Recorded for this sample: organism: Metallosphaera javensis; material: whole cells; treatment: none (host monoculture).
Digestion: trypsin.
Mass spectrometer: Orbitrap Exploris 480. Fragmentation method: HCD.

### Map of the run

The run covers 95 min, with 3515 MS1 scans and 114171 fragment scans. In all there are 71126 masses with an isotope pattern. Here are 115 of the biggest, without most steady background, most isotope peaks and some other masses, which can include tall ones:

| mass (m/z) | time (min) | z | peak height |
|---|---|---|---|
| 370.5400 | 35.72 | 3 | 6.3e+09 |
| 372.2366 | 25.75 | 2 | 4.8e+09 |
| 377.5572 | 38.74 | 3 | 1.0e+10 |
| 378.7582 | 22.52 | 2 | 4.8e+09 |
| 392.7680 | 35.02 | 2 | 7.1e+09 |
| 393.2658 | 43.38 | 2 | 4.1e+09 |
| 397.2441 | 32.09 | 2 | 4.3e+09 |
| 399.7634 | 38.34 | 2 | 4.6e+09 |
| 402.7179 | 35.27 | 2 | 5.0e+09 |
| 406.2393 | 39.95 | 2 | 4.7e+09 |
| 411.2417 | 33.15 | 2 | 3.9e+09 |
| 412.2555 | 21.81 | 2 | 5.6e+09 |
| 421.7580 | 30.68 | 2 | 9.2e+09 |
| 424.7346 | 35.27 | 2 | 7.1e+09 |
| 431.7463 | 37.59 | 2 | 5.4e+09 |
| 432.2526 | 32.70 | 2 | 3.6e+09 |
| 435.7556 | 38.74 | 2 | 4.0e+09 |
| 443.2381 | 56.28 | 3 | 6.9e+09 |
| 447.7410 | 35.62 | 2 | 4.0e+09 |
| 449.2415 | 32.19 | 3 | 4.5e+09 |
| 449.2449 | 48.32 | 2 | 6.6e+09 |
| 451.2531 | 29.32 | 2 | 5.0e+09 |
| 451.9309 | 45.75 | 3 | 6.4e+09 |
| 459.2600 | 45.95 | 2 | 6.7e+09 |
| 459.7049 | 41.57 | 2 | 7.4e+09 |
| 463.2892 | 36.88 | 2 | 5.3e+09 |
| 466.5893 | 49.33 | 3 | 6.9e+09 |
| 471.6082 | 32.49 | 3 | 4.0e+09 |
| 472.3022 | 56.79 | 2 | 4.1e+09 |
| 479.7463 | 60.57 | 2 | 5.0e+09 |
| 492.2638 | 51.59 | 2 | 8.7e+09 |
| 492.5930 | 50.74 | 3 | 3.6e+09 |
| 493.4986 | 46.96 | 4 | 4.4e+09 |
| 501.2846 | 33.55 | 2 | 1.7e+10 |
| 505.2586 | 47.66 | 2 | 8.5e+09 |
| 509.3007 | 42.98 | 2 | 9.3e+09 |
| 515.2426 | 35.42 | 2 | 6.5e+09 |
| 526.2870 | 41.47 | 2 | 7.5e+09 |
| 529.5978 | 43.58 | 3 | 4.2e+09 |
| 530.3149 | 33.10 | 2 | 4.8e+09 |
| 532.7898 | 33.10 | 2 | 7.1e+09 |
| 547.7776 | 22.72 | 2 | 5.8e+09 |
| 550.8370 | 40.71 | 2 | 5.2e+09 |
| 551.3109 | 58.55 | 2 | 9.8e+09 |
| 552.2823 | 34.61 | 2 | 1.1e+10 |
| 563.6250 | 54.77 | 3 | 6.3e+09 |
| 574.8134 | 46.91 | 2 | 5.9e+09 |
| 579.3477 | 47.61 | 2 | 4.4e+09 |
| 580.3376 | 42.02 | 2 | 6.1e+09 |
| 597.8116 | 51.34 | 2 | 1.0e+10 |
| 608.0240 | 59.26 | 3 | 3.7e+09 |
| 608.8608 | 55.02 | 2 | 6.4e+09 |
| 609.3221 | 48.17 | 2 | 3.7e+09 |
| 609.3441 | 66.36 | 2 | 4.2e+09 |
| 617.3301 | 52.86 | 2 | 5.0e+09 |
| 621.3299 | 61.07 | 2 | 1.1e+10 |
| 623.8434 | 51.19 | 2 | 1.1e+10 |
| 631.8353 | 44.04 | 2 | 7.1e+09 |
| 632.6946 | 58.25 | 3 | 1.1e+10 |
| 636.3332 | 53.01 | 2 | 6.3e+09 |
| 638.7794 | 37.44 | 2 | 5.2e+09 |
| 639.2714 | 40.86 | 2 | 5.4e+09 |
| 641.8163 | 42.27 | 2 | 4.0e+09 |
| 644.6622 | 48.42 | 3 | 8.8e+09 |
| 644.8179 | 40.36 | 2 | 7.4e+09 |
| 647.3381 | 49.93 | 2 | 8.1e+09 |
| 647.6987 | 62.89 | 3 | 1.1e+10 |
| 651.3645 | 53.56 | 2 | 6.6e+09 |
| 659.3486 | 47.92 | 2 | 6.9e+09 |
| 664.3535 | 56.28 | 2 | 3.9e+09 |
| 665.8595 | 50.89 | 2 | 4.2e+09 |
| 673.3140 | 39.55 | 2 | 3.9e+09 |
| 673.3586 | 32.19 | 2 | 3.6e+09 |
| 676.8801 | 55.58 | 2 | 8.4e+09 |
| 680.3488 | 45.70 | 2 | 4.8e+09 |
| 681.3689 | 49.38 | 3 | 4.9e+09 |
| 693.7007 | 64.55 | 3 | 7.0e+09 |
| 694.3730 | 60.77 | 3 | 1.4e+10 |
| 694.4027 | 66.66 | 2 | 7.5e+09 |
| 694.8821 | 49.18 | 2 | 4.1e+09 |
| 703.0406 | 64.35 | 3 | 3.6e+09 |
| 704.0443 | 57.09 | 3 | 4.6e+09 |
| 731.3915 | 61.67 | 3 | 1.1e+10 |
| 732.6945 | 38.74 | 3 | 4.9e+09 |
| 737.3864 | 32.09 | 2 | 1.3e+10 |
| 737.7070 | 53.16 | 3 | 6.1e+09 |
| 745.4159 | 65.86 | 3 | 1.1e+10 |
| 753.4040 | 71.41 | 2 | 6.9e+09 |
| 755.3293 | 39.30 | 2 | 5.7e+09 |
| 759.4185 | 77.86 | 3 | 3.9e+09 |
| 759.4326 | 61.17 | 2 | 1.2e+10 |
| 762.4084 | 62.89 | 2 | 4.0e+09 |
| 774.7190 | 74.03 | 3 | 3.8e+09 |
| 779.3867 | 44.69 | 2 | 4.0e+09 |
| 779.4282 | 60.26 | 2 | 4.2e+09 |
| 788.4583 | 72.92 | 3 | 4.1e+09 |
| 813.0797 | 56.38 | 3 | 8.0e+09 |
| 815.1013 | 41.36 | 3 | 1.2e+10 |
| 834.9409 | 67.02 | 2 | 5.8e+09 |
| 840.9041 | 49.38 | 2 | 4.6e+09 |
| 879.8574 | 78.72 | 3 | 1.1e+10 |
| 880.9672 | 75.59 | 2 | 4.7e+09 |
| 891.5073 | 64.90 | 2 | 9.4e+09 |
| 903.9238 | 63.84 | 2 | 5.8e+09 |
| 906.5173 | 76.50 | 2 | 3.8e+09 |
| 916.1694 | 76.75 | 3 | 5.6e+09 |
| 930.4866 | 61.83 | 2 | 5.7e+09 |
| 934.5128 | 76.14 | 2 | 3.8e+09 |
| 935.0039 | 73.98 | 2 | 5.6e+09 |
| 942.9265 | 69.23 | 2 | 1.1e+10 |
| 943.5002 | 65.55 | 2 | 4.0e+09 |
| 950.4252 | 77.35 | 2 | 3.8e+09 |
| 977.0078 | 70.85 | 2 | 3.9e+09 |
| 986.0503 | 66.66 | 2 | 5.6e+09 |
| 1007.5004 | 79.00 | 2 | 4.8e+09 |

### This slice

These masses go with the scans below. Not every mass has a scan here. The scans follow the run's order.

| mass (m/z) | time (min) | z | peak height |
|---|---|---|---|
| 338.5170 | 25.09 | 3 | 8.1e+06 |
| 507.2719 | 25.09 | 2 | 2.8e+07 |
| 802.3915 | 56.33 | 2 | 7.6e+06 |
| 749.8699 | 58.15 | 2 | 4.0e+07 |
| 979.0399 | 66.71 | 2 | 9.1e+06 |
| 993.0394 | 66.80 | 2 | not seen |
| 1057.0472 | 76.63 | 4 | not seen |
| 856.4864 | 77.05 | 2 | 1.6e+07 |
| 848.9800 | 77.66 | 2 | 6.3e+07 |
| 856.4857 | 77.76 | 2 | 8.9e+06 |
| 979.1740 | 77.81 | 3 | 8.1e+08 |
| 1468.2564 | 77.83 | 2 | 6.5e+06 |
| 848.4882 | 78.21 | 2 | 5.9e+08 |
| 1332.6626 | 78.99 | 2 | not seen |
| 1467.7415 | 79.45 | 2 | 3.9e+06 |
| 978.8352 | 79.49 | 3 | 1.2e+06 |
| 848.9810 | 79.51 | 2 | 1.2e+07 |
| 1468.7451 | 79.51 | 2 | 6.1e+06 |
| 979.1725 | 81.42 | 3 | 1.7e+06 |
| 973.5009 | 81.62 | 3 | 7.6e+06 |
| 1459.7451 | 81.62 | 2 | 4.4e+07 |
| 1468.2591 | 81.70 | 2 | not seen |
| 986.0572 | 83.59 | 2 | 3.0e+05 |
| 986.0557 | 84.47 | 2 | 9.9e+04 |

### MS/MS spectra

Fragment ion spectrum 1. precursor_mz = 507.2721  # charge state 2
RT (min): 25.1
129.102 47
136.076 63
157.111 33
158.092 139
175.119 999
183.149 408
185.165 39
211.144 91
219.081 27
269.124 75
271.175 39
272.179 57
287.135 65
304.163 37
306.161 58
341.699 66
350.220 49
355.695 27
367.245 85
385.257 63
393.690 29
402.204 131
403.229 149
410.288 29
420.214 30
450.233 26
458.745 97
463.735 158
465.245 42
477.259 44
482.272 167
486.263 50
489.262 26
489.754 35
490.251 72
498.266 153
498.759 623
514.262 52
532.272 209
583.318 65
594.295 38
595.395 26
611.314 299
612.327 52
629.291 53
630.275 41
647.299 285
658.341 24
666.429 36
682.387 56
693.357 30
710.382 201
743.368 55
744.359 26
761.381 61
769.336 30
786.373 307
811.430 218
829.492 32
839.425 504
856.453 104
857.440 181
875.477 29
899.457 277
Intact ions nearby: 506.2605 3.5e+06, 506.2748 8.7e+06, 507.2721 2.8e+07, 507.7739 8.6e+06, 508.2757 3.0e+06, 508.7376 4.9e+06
Call: PIRDEVER (99%)
Assigned peaks: 158.092 y1-NH3+, 175.119 y1+, 183.149 a2+, 211.144 b2+, 287.135 y2-NH3+, 304.163 y2+, 306.161 b5++, 350.220 b3-NH3+, 355.695 b6++, 367.245 b3+, 393.690 y6-NH3++, 402.204 y6++, 403.229 y3+, 420.214 b7++, 450.233 y7-NH3++, 458.745 y7++, 465.245 b4-NH3+, 482.272 b4+, 498.266 p-H2O++, 498.759 p-NH3++, 514.262 y4-H2O+, 532.272 y4+, 583.318 a5+, 611.314 b5+, 629.291 y5-H2O+, 630.275 y5-NH3+, 647.299 y5+, 682.387 a6+, 693.357 b6-NH3+, 710.382 b6+, 786.373 y6-NH3+, 811.430 a7+, 839.425 b7+, 899.457 y7-NH3+

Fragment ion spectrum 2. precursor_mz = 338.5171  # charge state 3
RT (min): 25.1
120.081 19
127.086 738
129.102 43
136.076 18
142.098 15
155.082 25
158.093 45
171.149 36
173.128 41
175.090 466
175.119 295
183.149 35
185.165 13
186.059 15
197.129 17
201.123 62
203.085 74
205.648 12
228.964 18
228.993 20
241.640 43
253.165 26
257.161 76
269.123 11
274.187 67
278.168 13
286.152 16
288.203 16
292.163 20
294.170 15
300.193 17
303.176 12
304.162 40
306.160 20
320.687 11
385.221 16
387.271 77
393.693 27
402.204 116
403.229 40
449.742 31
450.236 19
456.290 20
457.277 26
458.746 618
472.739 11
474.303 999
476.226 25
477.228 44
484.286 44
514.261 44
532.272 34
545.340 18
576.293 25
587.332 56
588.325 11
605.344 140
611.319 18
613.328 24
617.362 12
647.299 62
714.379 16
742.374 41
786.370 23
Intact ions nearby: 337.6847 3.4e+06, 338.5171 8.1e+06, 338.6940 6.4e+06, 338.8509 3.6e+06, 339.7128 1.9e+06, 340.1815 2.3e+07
The same neutral mass as scan 1, at another charge and at about the same time. The peaks in common include scan 1's b5++, y1+, y2+, y3+, y4+, y5+, y6++ and y7++.
Call: PIRDEVER (99%)
Assigned peaks: 158.093 y1-NH3+, 175.119 y1+, 183.149 a2+, 241.640 b4++, 286.152 y2-H2O+, 304.162 y2+, 306.160 b5++, 385.221 y3-H2O+, 393.693 y6-NH3++, 402.204 y6++, 403.229 y3+, 449.742 y7-H2O++, 450.236 y7-NH3++, 458.746 y7++, 514.261 y4-H2O+, 532.272 y4+, 611.319 b5+, 647.299 y5+, 786.370 y6-NH3+

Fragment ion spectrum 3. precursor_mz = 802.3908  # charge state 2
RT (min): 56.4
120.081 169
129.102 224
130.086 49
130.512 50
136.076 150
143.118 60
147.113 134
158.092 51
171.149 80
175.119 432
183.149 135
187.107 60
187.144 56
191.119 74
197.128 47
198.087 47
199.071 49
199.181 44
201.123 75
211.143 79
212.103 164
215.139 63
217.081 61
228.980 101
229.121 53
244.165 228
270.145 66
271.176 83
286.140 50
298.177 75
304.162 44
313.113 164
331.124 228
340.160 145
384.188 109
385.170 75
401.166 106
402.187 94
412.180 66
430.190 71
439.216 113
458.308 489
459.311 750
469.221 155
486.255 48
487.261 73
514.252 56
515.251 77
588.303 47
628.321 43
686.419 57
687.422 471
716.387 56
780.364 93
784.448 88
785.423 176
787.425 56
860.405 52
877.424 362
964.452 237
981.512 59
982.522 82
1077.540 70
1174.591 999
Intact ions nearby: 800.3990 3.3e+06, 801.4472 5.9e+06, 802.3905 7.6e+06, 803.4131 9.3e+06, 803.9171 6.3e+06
Call: GGTDVPLSPPVDYMR (99%)
Assigned peaks: 136.076 Y immonium, 158.092 y1-NH3+, 175.119 y1+, 198.087 b3-H2O+, 298.177 int PLS, 313.113 b4-H2O+, 331.124 b4+, 412.180 b5-H2O+, 430.190 b5+, 439.216 y7++, 469.221 y3+, 780.364 y6+, 860.405 y7-NH3+, 877.424 y7+, 964.452 y8+, 1077.540 y9+, 1174.591 y10+

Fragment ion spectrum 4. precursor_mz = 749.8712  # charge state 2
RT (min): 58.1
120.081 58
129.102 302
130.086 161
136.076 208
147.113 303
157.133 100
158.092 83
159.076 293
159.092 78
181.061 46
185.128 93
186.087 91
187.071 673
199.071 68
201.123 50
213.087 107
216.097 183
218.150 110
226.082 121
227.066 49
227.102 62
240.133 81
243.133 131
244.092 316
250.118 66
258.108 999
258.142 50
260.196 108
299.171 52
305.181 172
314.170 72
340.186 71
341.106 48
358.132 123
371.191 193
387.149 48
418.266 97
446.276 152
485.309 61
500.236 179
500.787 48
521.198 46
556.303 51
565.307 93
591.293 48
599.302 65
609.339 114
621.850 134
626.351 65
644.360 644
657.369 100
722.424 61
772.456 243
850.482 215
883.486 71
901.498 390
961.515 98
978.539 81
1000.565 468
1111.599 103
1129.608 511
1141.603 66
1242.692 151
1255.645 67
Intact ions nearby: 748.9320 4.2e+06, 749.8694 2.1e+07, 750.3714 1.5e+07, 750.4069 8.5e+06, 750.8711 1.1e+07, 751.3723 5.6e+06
Call: unknown

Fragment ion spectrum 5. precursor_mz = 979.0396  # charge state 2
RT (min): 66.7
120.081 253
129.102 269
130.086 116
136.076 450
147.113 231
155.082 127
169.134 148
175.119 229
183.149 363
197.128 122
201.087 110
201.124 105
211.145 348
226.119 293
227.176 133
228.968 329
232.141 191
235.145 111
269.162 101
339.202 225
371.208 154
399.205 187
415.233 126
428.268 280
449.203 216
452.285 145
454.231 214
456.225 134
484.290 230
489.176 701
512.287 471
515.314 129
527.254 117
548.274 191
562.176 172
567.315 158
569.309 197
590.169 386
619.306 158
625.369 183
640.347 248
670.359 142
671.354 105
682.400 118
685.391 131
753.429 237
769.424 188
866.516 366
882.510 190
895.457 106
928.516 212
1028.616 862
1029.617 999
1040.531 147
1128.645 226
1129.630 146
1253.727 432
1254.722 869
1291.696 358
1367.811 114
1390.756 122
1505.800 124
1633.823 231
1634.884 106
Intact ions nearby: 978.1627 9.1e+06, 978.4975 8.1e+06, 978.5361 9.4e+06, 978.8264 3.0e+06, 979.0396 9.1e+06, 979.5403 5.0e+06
Call: IPIQDVYSISGVGTVPVGR (99%)
Assigned peaks: 136.076 Y immonium, 175.119 y1+, 183.149 a2+, 211.145 b2+, 232.141 y2+, 339.202 int PIQ, 428.268 y4+, 452.285 b4+, 454.231 int PIQD, 567.315 b5+, 685.391 y7+, 928.516 y10+, 1128.645 y12+, 1291.696 y13+, 1390.756 y14+, 1505.800 y15+, 1633.823 y16+

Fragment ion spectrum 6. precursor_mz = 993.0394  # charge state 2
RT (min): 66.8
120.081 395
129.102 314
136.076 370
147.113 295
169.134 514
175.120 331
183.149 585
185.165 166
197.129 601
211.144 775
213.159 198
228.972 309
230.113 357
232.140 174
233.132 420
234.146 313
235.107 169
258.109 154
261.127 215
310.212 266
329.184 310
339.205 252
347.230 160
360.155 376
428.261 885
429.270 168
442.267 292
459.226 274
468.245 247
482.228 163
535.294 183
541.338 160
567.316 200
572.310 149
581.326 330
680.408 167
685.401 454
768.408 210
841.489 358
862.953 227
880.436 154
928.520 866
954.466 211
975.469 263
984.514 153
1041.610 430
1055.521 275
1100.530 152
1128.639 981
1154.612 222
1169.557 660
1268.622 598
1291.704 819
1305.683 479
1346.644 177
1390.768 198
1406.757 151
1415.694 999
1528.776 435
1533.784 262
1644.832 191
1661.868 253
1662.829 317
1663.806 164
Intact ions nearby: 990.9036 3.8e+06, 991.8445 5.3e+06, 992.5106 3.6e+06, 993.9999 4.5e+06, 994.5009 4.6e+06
Call: none found

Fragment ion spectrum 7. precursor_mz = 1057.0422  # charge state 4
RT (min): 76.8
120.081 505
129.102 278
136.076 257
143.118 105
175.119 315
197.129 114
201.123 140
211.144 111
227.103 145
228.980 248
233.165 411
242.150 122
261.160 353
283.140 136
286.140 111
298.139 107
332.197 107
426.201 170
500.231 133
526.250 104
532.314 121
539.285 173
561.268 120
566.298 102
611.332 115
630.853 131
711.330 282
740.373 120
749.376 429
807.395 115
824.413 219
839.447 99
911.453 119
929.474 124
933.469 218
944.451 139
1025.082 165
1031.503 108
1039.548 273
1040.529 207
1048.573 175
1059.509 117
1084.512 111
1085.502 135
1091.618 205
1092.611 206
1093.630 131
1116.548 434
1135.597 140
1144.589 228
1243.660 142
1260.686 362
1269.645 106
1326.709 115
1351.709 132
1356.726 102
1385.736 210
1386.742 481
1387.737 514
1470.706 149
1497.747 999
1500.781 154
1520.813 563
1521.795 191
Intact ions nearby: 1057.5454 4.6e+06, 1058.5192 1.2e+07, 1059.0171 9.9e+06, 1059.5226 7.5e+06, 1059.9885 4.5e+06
Call: LFATFDLEM[Oxidation]YLVNQFKVPEAQLIPANVGGYVEHEGIR as its M+1 isotope (85%)
Assigned peaks: 120.081 F immonium, 136.076 Y immonium, 175.119 y1+, 233.165 a2+, 261.160 b2+, 283.140 int PAN, 298.139 int PEA, 332.197 b3+, 426.201 int PEAQ, 539.285 int PEAQL, 611.332 y5+, 740.373 y6+, 749.376 y14++, 839.447 y7+, 1059.509 y9+, 1084.512 b9+, 1116.548 y10+, 1497.747 y14+

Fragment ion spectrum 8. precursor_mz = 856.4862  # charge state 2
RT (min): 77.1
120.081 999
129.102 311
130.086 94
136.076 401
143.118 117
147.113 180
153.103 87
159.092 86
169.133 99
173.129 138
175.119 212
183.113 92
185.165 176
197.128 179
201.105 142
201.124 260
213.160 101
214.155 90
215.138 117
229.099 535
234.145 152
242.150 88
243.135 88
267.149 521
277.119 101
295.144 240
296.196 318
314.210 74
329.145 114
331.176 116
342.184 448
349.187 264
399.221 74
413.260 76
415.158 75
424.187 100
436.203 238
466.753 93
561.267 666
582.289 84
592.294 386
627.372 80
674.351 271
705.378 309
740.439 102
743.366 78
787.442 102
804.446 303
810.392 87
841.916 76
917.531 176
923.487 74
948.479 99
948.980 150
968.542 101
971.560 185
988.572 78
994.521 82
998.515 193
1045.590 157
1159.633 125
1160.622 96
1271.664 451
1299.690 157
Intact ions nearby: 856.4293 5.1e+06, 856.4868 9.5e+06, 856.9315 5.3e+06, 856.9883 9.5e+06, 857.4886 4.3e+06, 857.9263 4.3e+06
Call: ISLVNDVLAILPDW[Oxidation]K (90%)
Assigned peaks: 129.102 y1-H2O+, 130.086 y1-NH3+, 147.113 y1+, 159.092 W immonium, 173.129 a2+, 183.113 b2-H2O+, 201.124 b2+, 296.196 b3-H2O+, 314.210 b3+, 329.145 int VND, 331.176 y2-H2O+, 349.187 y2+, 561.267 y4+, 674.351 y5+, 787.442 y6+, 971.560 y8+, 1299.690 y11+

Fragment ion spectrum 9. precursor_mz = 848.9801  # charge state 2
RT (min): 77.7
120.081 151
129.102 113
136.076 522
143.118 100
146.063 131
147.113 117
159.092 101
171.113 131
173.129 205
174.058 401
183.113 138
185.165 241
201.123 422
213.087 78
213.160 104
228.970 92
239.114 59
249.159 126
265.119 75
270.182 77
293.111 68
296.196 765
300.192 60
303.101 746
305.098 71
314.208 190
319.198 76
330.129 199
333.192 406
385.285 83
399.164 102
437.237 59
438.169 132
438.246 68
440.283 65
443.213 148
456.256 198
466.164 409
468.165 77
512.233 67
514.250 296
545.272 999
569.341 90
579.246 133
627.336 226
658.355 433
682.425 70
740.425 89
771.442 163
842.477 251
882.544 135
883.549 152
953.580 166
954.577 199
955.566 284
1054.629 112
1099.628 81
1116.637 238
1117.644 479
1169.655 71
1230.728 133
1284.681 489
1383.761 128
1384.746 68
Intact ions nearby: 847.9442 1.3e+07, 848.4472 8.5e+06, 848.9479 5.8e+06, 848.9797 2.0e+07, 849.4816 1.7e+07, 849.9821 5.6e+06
Against scan 8, this peptide measures about 15.01 Da lighter. Shared peaks include that scan's b2+, b3+ and y1+. Shifted by that mass: that scan's y11+ to 1284.681.
Call: ISLVN[Deamidated]DVLAILPDWK (99%)
Assigned peaks: 129.102 y1-H2O+, 147.113 y1+, 159.092 W immonium, 173.129 a2+, 183.113 b2-H2O+, 185.165 int LV-CO, 201.123 b2+, 213.087 int PD, 213.160 int LV, 296.196 b3-H2O+, 300.192 int SLV, 314.208 b3+, 330.129 int VN[Deamidated]D, 333.192 y2+, 399.164 int PDW, 443.213 int LVN[Deamidated]D, 545.272 y4+, 658.355 y5+, 771.442 y6+, 842.477 y7+, 955.566 y8+, 1054.629 y9+, 1169.655 y10+, 1284.681 y11+, 1383.761 y12+

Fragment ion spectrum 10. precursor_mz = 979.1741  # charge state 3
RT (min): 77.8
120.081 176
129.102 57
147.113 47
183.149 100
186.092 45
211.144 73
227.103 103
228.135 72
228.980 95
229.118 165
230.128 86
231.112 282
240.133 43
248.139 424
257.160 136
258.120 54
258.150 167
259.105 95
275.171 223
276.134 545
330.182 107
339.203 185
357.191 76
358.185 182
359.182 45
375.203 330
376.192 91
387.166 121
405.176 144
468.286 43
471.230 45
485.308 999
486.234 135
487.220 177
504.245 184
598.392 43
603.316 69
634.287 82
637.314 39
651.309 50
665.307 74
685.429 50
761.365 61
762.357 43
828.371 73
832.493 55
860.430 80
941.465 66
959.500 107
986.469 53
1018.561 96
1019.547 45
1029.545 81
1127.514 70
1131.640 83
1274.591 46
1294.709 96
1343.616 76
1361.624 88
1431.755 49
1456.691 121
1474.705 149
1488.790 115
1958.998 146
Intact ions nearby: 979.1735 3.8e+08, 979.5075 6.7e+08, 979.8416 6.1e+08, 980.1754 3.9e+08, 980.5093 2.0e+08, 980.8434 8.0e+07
Call: QFVEFQVVPEMIGHYLGEFSIPIQK (99%)
Assigned peaks: 120.081 F immonium, 129.102 y1-H2O+, 147.113 y1+, 183.149 int IP-CO, 211.144 int IP, 227.103 int PE, 228.135 int QV, 229.118 int VE, 248.139 a2+, 257.160 y2-H2O+, 258.120 b2-H2O+, 259.105 b2-NH3+, 275.171 y2+, 276.134 b2+, 339.203 int PIQ, 357.191 b3-H2O+, 375.203 b3+, 387.166 int EFQ-H2O, 405.176 int EFQ, 468.286 y4-NH3+, 471.230 int PEMI, 485.308 y4+, 486.234 b4-H2O+, 487.220 b4-NH3+, 504.245 b4+, 598.392 y5+, 634.287 b5-NH3+, 651.309 b5+, 665.307 int PEMIGH, 685.429 y6+, 761.365 b6-H2O+, 762.357 b6-NH3+, 832.493 y7+, 860.430 b7-H2O+, 1018.561 y9+, 1029.545 y18++, 1131.640 y10+, 1294.709 y11+, 1431.755 y12+, 1488.790 y13+, 1958.998 y17+

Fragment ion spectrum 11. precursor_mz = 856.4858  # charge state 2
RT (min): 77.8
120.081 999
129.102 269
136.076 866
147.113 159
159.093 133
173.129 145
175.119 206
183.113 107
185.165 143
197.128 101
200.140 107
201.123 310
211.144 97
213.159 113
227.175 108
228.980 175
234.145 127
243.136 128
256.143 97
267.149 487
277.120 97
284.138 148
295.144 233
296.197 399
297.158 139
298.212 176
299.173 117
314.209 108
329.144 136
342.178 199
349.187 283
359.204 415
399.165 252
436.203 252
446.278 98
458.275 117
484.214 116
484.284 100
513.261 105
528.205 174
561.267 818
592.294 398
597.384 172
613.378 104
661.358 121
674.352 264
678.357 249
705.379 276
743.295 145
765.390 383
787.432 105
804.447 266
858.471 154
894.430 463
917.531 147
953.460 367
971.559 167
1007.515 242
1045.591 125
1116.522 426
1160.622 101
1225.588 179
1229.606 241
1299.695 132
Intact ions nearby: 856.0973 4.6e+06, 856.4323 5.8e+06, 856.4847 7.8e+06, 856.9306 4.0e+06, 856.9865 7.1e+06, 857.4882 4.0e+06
Same precursor as scan 8. The peaks in common include that scan's b3+, y1+, y2+, y4+, y5+, y6+, y8+ and y11+.
Call: ISLVNDVLAILPDW[Oxidation]K (90%)
Assigned peaks: 129.102 y1-H2O+, 147.113 y1+, 159.093 W immonium, 173.129 a2+, 183.113 b2-H2O+, 201.123 b2+, 296.197 b3-H2O+, 298.212 int LAI, 314.209 b3+, 329.144 int VND, 349.187 y2+, 561.267 y4+, 674.352 y5+, 787.432 y6+, 858.471 y7+, 971.559 y8+, 1299.695 y11+

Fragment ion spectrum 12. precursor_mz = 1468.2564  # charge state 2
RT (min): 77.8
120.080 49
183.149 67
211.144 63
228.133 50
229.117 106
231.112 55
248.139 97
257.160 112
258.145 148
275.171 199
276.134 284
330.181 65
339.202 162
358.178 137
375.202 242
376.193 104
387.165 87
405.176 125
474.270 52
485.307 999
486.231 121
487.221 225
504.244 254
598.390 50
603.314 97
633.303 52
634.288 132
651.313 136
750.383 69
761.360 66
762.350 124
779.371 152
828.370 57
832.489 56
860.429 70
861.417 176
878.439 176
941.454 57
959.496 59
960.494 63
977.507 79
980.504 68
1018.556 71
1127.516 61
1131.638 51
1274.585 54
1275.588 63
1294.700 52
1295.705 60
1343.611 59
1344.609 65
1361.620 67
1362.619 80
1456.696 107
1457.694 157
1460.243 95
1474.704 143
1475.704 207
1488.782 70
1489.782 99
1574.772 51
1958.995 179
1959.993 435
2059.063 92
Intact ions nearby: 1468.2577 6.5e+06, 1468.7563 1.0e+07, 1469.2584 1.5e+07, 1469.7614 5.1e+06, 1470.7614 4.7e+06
The same neutral mass as scan 10, in a different charge state and at about the same time. The peaks in common include scan 10's y4+, y5+, y7+, y9+, y10+, y11+, y13+ and y17+.
Call: QFVEFQVVPEMIGHYLGEFSIPIQK (99%)
Assigned peaks: 120.080 F immonium, 183.149 int IP-CO, 211.144 int IP, 228.133 int QV, 229.117 int VE, 248.139 a2+, 257.160 y2-H2O+, 258.145 y2-NH3+, 275.171 y2+, 276.134 b2+, 339.202 int PIQ, 358.178 b3-NH3+, 375.202 b3+, 387.165 int EFQ-H2O, 405.176 int EFQ, 474.270 int FQVV, 485.307 y4+, 486.231 b4-H2O+, 487.221 b4-NH3+, 504.244 b4+, 598.390 y5+, 633.303 b5-H2O+, 634.288 b5-NH3+, 651.313 b5+, 761.360 b6-H2O+, 762.350 b6-NH3+, 779.371 b6+, 832.489 y7+, 860.429 b7-H2O+, 861.417 b7-NH3+, 878.439 b7+, 977.507 b8+, 1018.556 y9+, 1131.638 y10+, 1294.700 y11+, 1295.705 y11+ 13C, 1488.782 y13+, 1489.782 y13+ 13C, 1958.995 y17+

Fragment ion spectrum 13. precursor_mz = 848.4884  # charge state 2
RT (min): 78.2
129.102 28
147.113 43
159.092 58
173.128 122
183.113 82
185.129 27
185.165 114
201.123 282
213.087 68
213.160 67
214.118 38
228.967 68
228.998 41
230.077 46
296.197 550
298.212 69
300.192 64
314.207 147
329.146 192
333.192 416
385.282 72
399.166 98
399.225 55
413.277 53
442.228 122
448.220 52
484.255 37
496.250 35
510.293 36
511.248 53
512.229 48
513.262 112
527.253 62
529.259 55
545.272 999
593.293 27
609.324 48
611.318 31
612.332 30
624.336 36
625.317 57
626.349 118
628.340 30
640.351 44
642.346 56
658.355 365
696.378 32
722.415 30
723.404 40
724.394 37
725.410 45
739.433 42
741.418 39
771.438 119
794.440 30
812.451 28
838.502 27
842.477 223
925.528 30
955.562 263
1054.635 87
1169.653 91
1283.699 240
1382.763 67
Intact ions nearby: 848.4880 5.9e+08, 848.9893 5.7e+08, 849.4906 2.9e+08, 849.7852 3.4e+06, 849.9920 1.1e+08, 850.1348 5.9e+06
Compared with scan 9, the neutral mass is about 0.98 Da lighter. Recurring here: that scan's y2+, y4+, y5+, y6+, y7+, y8+, y9+ and y10+. Moved by the same mass: scan 9's y11+ to 1283.699, y12+ to 1382.763.
Call: ISLVNDVLAILPDWK (99%)
Assigned peaks: 129.102 y1-H2O+, 147.113 y1+, 159.092 W immonium, 173.128 a2+, 183.113 b2-H2O+, 185.129 int LA, 185.165 int LV-CO, 201.123 b2+, 213.087 int PD, 213.160 int LV, 214.118 int VN, 230.077 int ND, 296.197 b3-H2O+, 298.212 int LAI, 300.192 int SLV, 314.207 b3+, 329.146 int VND, 333.192 y2+, 385.282 a4+, 399.166 int PDW, 399.225 int DVLA, 413.277 b4+, 442.228 int LVND, 448.220 y3+, 510.293 b5-NH3+, 545.272 y4+, 624.336 b6-H2O+, 625.317 b6-NH3+, 640.351 y5-H2O+, 642.346 b6+, 658.355 y5+, 723.404 b7-H2O+, 724.394 b7-NH3+, 739.433 y13-H2O++, 741.418 b7+, 771.438 y6+, 842.477 y7+, 925.528 b9+, 955.562 y8+, 1054.635 y9+, 1169.653 y10+, 1283.699 y11+, 1382.763 y12+

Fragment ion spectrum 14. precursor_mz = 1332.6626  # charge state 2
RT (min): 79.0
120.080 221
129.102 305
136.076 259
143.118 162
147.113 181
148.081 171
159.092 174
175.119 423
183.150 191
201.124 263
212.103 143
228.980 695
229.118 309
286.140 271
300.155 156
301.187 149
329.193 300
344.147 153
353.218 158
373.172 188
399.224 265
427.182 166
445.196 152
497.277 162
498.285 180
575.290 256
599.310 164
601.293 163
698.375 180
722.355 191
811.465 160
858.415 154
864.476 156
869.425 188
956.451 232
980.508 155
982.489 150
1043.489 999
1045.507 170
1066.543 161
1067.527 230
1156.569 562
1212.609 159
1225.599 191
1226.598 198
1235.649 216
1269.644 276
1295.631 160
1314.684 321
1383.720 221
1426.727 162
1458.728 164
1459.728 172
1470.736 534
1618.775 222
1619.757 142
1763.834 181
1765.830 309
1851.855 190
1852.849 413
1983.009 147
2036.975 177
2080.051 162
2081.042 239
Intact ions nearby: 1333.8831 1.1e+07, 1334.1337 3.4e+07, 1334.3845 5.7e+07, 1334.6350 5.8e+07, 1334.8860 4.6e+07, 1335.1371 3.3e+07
Call: EVGLVEALSFC[Carbamidomethyl]YDISDTDFQILK as its M+2 isotope (35%); alternatively EVGLVEALSFC[Carbamidomethyl]YDISDTDFQ[Deamidated]ILK as its M+1 isotope (25%)
Deamidation and a 13C precursor both add about 1 Da.
Assigned peaks, taking the likeliest candidate: 120.080 F immonium, 129.102 y1-H2O+, 136.076 Y immonium, 147.113 y1+, 201.124 a2+, 229.118 b2+, 286.140 b3+, 399.224 b4+, 498.285 b5+, 698.375 b7+, 811.465 b8+, 864.476 y7+, 1066.543 y9+, 1851.855 y15+, 1852.849 y15+ 13C

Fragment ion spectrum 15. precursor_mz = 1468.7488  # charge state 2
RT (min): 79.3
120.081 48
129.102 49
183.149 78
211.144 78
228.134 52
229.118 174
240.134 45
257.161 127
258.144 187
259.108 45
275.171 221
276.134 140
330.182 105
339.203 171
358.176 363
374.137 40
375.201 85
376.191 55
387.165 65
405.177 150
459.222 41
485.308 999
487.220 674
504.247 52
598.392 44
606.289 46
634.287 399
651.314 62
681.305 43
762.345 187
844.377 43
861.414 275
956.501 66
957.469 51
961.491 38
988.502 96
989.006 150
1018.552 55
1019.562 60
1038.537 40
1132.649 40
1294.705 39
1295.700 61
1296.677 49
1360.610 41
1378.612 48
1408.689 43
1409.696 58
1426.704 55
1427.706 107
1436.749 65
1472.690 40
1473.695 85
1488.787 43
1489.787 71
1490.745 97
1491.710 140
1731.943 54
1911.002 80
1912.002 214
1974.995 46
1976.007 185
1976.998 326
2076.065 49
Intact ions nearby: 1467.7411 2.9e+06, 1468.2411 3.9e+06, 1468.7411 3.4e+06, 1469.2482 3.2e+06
Against scan 10, the neutral mass is about 0.98 Da heavier. The peaks in common include that scan's b4+, b5+, y2+, y4+, y5+, y9+, y11+ and y13+.
Call: QFVEFQ[Deamidated]VVPEMIGHYLGEFSIPIQK (80%)
Assigned peaks: 120.081 F immonium, 129.102 y1-H2O+, 183.149 int IP-CO, 211.144 int IP, 229.118 int VE, 257.161 y2-H2O+, 258.144 y2-NH3+, 259.108 b2-NH3+, 275.171 y2+, 276.134 b2+, 339.203 int PIQ, 358.176 b3-NH3+, 375.201 b3+, 485.308 y4+, 487.220 b4-NH3+, 504.247 b4+, 598.392 y5+, 634.287 b5-NH3+, 651.314 b5+, 762.345 b6-H2O+, 861.414 b7-H2O+, 1018.552 y9+, 1019.562 y9+ 13C, 1294.705 y11+, 1295.700 y11+ 13C, 1488.787 y13+, 1489.787 y13+ 13C

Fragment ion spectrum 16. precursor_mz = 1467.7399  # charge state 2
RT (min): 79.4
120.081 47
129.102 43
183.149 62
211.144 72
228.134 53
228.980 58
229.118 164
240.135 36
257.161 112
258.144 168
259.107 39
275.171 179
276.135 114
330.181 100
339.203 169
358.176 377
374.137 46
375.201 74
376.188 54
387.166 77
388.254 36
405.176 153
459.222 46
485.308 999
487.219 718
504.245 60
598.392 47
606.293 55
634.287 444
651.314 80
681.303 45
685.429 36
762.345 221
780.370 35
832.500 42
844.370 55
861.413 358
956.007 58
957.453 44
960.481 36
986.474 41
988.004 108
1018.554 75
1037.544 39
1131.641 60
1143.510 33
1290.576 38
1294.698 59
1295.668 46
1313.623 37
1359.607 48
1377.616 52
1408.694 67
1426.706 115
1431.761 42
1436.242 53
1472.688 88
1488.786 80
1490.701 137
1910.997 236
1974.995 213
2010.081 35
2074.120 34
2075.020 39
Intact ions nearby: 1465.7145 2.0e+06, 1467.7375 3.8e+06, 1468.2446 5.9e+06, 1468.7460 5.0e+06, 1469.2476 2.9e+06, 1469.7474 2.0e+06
Against scan 12, this peptide measures about 1.03 Da lighter. Recurring here: that scan's y2+, y4+, y5+, y7+, y9+, y10+, y11+ and y13+.
Call: [Gln->pyro-Glu]-QFVEFQVVPEM[Oxidation]IGHYLGEFSIPIQK (99%)
Assigned peaks: 120.081 F immonium, 129.102 y1-H2O+, 183.149 int IP-CO, 211.144 int IP, 228.134 int QV, 229.118 int VE, 257.161 y2-H2O+, 258.144 y2-NH3+, 259.107 b2+, 275.171 y2+, 276.135 int FQ, 330.181 a3+, 339.203 int PIQ, 358.176 b3+, 374.137 int PEM[Oxidation], 375.201 int FQV, 376.188 int FVE, 387.166 int EFQ-H2O, 388.254 y3+, 405.176 int EFQ, 459.222 a4+, 485.308 y4+, 487.219 b4+, 504.245 int VEFQ, 598.392 y5+, 606.293 a5+, 634.287 b5+, 681.303 int PEM[Oxidation]IGH, 685.429 y6+, 762.345 b6+, 832.500 y7+, 861.413 b7+, 956.007 y17-CH4SO++, 960.481 b8+, 988.004 y17++, 1018.554 y9+, 1037.544 y18++, 1131.641 y10+, 1294.698 y11+, 1431.761 y12+, 1488.786 y13+, 1910.997 y17-CH4SO+, 1974.995 y17+, 2010.081 y18-CH4SO+

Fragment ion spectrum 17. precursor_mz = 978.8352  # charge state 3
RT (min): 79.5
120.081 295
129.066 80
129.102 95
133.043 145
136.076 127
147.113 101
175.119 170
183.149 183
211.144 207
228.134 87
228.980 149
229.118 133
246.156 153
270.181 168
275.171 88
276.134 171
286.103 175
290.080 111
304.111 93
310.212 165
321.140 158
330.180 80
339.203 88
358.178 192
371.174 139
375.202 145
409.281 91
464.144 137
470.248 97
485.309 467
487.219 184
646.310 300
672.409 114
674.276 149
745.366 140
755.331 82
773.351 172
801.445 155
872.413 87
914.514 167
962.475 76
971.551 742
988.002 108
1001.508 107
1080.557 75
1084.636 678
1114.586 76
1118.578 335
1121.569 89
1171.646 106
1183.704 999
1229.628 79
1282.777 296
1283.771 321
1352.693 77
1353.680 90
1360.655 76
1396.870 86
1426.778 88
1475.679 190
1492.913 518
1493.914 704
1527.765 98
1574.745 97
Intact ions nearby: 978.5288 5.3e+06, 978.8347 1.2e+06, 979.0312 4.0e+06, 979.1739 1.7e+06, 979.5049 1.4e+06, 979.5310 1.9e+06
The same neutral mass as scan 16, at another charge and at about the same time. Recurring here: that scan's b3+, b4+, y2+, y4+ and y17++.
Call: [Gln->pyro-Glu]-QFVEFQVVPEM[Oxidation]IGHYLGEFSIPIQK (90%)
Assigned peaks: 120.081 F immonium, 129.102 y1-H2O+, 136.076 Y immonium, 147.113 y1+, 275.171 y2+, 330.180 a3+, 358.178 b3+, 485.309 y4+, 487.219 b4+, 801.445 y14++, 988.002 y17++

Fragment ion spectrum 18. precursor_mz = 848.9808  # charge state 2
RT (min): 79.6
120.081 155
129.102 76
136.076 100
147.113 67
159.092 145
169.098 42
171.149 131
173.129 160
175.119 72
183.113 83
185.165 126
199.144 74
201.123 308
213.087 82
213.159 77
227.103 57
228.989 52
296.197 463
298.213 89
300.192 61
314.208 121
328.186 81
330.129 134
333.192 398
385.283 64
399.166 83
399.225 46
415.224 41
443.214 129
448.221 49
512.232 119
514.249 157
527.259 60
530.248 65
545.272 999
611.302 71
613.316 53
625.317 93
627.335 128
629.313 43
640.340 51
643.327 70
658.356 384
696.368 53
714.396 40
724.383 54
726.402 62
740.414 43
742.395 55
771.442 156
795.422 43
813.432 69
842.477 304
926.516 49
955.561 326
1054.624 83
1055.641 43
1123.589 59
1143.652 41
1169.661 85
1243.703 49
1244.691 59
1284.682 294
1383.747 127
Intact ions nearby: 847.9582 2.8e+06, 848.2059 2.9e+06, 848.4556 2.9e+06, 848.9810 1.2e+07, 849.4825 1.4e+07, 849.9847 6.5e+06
The same precursor as scan 9, but 2 min later. The peaks in common include that scan's y5+, y6+, y7+, y8+, y9+, y10+, y11+ and y12+.
Call: ISLVN[Deamidated]DVLAILPDWK (99%)
Assigned peaks: 129.102 y1-H2O+, 147.113 y1+, 159.092 W immonium, 173.129 a2+, 183.113 b2-H2O+, 185.165 int LV-CO, 201.123 b2+, 213.087 int PD, 213.159 int LV, 296.197 b3-H2O+, 298.213 int LAI, 300.192 int SLV, 314.208 b3+, 328.186 int LVN[Deamidated], 330.129 int VN[Deamidated]D, 333.192 y2+, 399.166 int PDW, 399.225 int DVLA, 443.214 int LVN[Deamidated]D, 448.221 y3+, 527.259 y4-H2O+, 545.272 y4+, 625.317 b6-H2O+, 640.340 y5-H2O+, 643.327 b6+, 658.356 y5+, 724.383 b7-H2O+, 740.414 y13-NH3++, 742.395 b7+, 771.442 y6+, 842.477 y7+, 926.516 b9+, 955.561 y8+, 1054.624 y9+, 1169.661 y10+, 1284.682 y11+, 1383.747 y12+

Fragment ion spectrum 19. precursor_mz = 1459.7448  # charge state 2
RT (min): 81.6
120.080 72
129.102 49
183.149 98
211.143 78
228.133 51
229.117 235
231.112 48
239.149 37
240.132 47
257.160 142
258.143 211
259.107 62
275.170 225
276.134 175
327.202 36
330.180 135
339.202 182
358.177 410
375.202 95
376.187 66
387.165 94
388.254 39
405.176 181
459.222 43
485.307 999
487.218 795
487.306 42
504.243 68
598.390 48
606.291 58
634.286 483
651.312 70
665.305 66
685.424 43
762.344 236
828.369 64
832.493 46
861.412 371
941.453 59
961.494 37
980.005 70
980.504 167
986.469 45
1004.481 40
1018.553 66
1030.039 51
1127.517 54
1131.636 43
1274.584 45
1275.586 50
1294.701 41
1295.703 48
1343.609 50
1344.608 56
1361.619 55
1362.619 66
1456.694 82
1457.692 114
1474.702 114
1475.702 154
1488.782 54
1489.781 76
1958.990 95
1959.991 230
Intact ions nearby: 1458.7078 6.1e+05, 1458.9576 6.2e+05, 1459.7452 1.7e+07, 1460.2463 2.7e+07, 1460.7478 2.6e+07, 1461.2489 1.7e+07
Compared with scan 16, the neutral mass is about 15.99 Da lighter. The peaks in common include scan 16's y4+, y5+, y6+, y7+, y9+, y10+, y11+ and y13+. Moved by the same mass, divided by the ion's charge: scan 16's y17+ to 1958.990, y17++ to 980.005.
Call: [Gln->pyro-Glu]-QFVEFQVVPEMIGHYLGEFSIPIQK (99%)
Assigned peaks: 120.080 F immonium, 129.102 y1-H2O+, 183.149 int IP-CO, 211.143 int IP, 228.133 int QV, 229.117 int VE, 231.112 a2+, 257.160 y2-H2O+, 258.143 y2-NH3+, 259.107 b2+, 275.170 y2+, 276.134 int FQ, 327.202 int QVV, 330.180 a3+, 339.202 int PIQ, 358.177 b3+, 375.202 int FQV, 376.187 int FVE, 387.165 int EFQ-H2O, 388.254 y3+, 405.176 int EFQ, 459.222 a4+, 485.307 y4+, 487.218 b4+, 504.243 int VEFQ, 598.390 y5+, 606.291 a5+, 634.286 b5+, 665.305 int PEMIGH, 685.424 y6+, 762.344 b6+, 832.493 y7+, 861.412 b7+, 980.005 y17++, 1018.553 y9+, 1131.636 y10+, 1294.701 y11+, 1295.703 y11+ 13C, 1488.782 y13+, 1489.781 y13+ 13C, 1958.990 y17+

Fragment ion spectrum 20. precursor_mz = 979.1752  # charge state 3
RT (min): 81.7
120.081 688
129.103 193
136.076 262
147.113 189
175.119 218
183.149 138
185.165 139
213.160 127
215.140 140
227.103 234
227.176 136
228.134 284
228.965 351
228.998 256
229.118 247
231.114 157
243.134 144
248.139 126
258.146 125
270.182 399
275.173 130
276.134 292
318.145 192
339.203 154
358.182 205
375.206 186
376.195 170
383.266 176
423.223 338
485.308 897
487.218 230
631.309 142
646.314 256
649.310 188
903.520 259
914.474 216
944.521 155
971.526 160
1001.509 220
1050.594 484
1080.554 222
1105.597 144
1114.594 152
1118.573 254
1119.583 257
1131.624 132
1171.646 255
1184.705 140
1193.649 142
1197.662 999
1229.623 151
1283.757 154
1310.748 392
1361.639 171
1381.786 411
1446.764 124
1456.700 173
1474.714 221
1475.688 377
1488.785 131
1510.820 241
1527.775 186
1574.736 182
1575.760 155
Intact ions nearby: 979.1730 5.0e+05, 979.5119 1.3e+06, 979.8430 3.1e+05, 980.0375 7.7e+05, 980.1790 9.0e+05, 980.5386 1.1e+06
Same precursor as scan 10, but 4 min later. The peaks in common include that scan's b2+, b3+, y1+, y2+, y4+ and y13+.
Call: QFVEFQVVPEMIGHYLGEFSIPIQK (90%)
Assigned peaks: 120.081 F immonium, 129.103 y1-H2O+, 136.076 Y immonium, 147.113 y1+, 248.139 a2+, 258.146 y2-NH3+, 275.173 y2+, 276.134 b2+, 339.203 int PIQ, 375.206 b3+, 485.308 y4+, 487.218 b4-NH3+, 944.521 y8-NH3+, 1488.785 y13+

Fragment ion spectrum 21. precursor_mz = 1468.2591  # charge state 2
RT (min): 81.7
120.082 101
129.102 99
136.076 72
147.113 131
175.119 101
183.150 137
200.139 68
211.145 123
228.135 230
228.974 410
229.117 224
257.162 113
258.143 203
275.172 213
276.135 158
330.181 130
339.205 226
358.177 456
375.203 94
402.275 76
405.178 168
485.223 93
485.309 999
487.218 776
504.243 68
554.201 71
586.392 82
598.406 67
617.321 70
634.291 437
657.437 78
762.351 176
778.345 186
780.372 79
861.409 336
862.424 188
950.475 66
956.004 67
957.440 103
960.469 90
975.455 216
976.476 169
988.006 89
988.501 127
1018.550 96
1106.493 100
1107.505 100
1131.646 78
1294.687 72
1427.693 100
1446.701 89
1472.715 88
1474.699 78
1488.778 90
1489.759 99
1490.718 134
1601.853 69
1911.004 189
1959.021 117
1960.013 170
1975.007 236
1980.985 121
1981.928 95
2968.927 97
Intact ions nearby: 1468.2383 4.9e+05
The same neutral mass as scan 20, in a different charge state and at about the same time. Shared peaks include that scan's b2+, b3+, y1+, y2+, y4+ and y13+.
Call: QFVEFQVVPEMIGHYLGEFSIPIQK (99%)
Assigned peaks: 120.082 F immonium, 129.102 y1-H2O+, 136.076 Y immonium, 147.113 y1+, 183.150 int IP-CO, 200.139 int QV-CO, 211.145 int IP, 228.135 int QV, 229.117 int VE, 257.162 y2-H2O+, 258.143 y2-NH3+, 275.172 y2+, 276.135 b2+, 339.205 int PIQ, 358.177 b3-NH3+, 375.203 b3+, 405.178 int EFQ, 485.309 y4+, 487.218 b4-NH3+, 504.243 b4+, 634.291 b5-NH3+, 762.351 b6-NH3+, 861.409 b7-NH3+, 950.475 b16-H2O++, 960.469 b8-NH3+, 988.006 b17++, 988.501 b17++ 13C, 1018.550 y9+, 1131.646 y10+, 1294.687 y11+, 1488.778 y13+, 1601.853 y14+, 1959.021 y17+, 1960.013 y17+ 13C, 1975.007 b17+

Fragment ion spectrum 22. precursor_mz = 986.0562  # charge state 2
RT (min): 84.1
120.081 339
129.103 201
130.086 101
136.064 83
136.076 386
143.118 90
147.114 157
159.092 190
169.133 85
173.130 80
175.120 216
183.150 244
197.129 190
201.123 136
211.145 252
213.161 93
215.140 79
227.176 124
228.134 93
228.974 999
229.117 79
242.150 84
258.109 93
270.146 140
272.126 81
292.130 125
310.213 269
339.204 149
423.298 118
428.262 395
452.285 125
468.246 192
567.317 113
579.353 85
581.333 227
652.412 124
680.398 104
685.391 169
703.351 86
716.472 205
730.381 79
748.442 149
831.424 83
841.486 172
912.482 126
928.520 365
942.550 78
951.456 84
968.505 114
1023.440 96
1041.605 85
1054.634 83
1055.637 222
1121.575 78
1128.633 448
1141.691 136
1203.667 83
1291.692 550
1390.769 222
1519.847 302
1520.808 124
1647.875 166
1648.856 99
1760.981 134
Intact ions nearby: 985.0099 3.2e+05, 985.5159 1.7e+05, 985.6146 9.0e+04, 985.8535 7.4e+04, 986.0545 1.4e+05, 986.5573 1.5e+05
Call: unidentified

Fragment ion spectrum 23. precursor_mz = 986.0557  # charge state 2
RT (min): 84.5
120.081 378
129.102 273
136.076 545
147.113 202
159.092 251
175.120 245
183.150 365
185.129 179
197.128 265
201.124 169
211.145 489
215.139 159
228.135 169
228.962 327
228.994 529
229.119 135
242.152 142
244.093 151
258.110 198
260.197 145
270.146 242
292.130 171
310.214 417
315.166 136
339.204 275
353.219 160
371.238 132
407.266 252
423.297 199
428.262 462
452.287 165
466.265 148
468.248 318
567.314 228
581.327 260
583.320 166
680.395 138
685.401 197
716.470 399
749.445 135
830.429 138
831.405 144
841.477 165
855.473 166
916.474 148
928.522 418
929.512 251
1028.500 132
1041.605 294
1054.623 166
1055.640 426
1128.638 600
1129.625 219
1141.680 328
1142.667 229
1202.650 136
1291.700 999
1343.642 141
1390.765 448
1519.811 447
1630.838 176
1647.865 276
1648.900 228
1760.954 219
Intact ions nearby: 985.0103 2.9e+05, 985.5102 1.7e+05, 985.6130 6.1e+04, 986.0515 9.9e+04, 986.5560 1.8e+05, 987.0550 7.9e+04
Call: unknown

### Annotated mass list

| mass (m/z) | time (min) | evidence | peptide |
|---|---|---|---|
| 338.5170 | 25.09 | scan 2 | PIRDEVER |
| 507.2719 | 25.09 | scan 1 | PIRDEVER |
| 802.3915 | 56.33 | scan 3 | GGTDVPLSPPVDYMR |
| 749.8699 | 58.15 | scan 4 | unknown |
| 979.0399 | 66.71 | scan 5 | IPIQDVYSISGVGTVPVGR |
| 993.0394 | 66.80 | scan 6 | unknown |
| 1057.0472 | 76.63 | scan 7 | LFATFDLEM[Oxidation]YLVNQFKVPEAQLIPANVGGYVEHEGIR as its M+1 isotope |
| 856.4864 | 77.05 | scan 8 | ISLVNDVLAILPDW[Oxidation]K |
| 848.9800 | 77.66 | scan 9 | ISLVN[Deamidated]DVLAILPDWK |
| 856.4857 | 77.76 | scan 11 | ISLVNDVLAILPDW[Oxidation]K |
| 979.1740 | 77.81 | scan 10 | QFVEFQVVPEMIGHYLGEFSIPIQK |
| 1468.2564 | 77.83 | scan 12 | QFVEFQVVPEMIGHYLGEFSIPIQK |
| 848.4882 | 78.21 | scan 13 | ISLVNDVLAILPDWK |
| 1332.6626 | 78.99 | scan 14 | EVGLVEALSFC[Carbamidomethyl]YDISDTDFQILK as its M+2 isotope (only a guess) |
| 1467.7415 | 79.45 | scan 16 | [Gln->pyro-Glu]-QFVEFQVVPEM[Oxidation]IGHYLGEFSIPIQK |
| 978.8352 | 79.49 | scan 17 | [Gln->pyro-Glu]-QFVEFQVVPEM[Oxidation]IGHYLGEFSIPIQK |
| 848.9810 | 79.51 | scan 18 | ISLVN[Deamidated]DVLAILPDWK |
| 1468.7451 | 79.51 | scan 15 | QFVEFQ[Deamidated]VVPEMIGHYLGEFSIPIQK (uncertain) |
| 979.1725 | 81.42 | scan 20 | QFVEFQVVPEMIGHYLGEFSIPIQK |
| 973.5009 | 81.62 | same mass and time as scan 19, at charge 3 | [Gln->pyro-Glu]-QFVEFQVVPEMIGHYLGEFSIPIQK |
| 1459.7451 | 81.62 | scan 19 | [Gln->pyro-Glu]-QFVEFQVVPEMIGHYLGEFSIPIQK |
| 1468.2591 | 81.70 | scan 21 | QFVEFQVVPEMIGHYLGEFSIPIQK |
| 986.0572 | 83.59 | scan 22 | unknown |
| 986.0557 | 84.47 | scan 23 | unknown |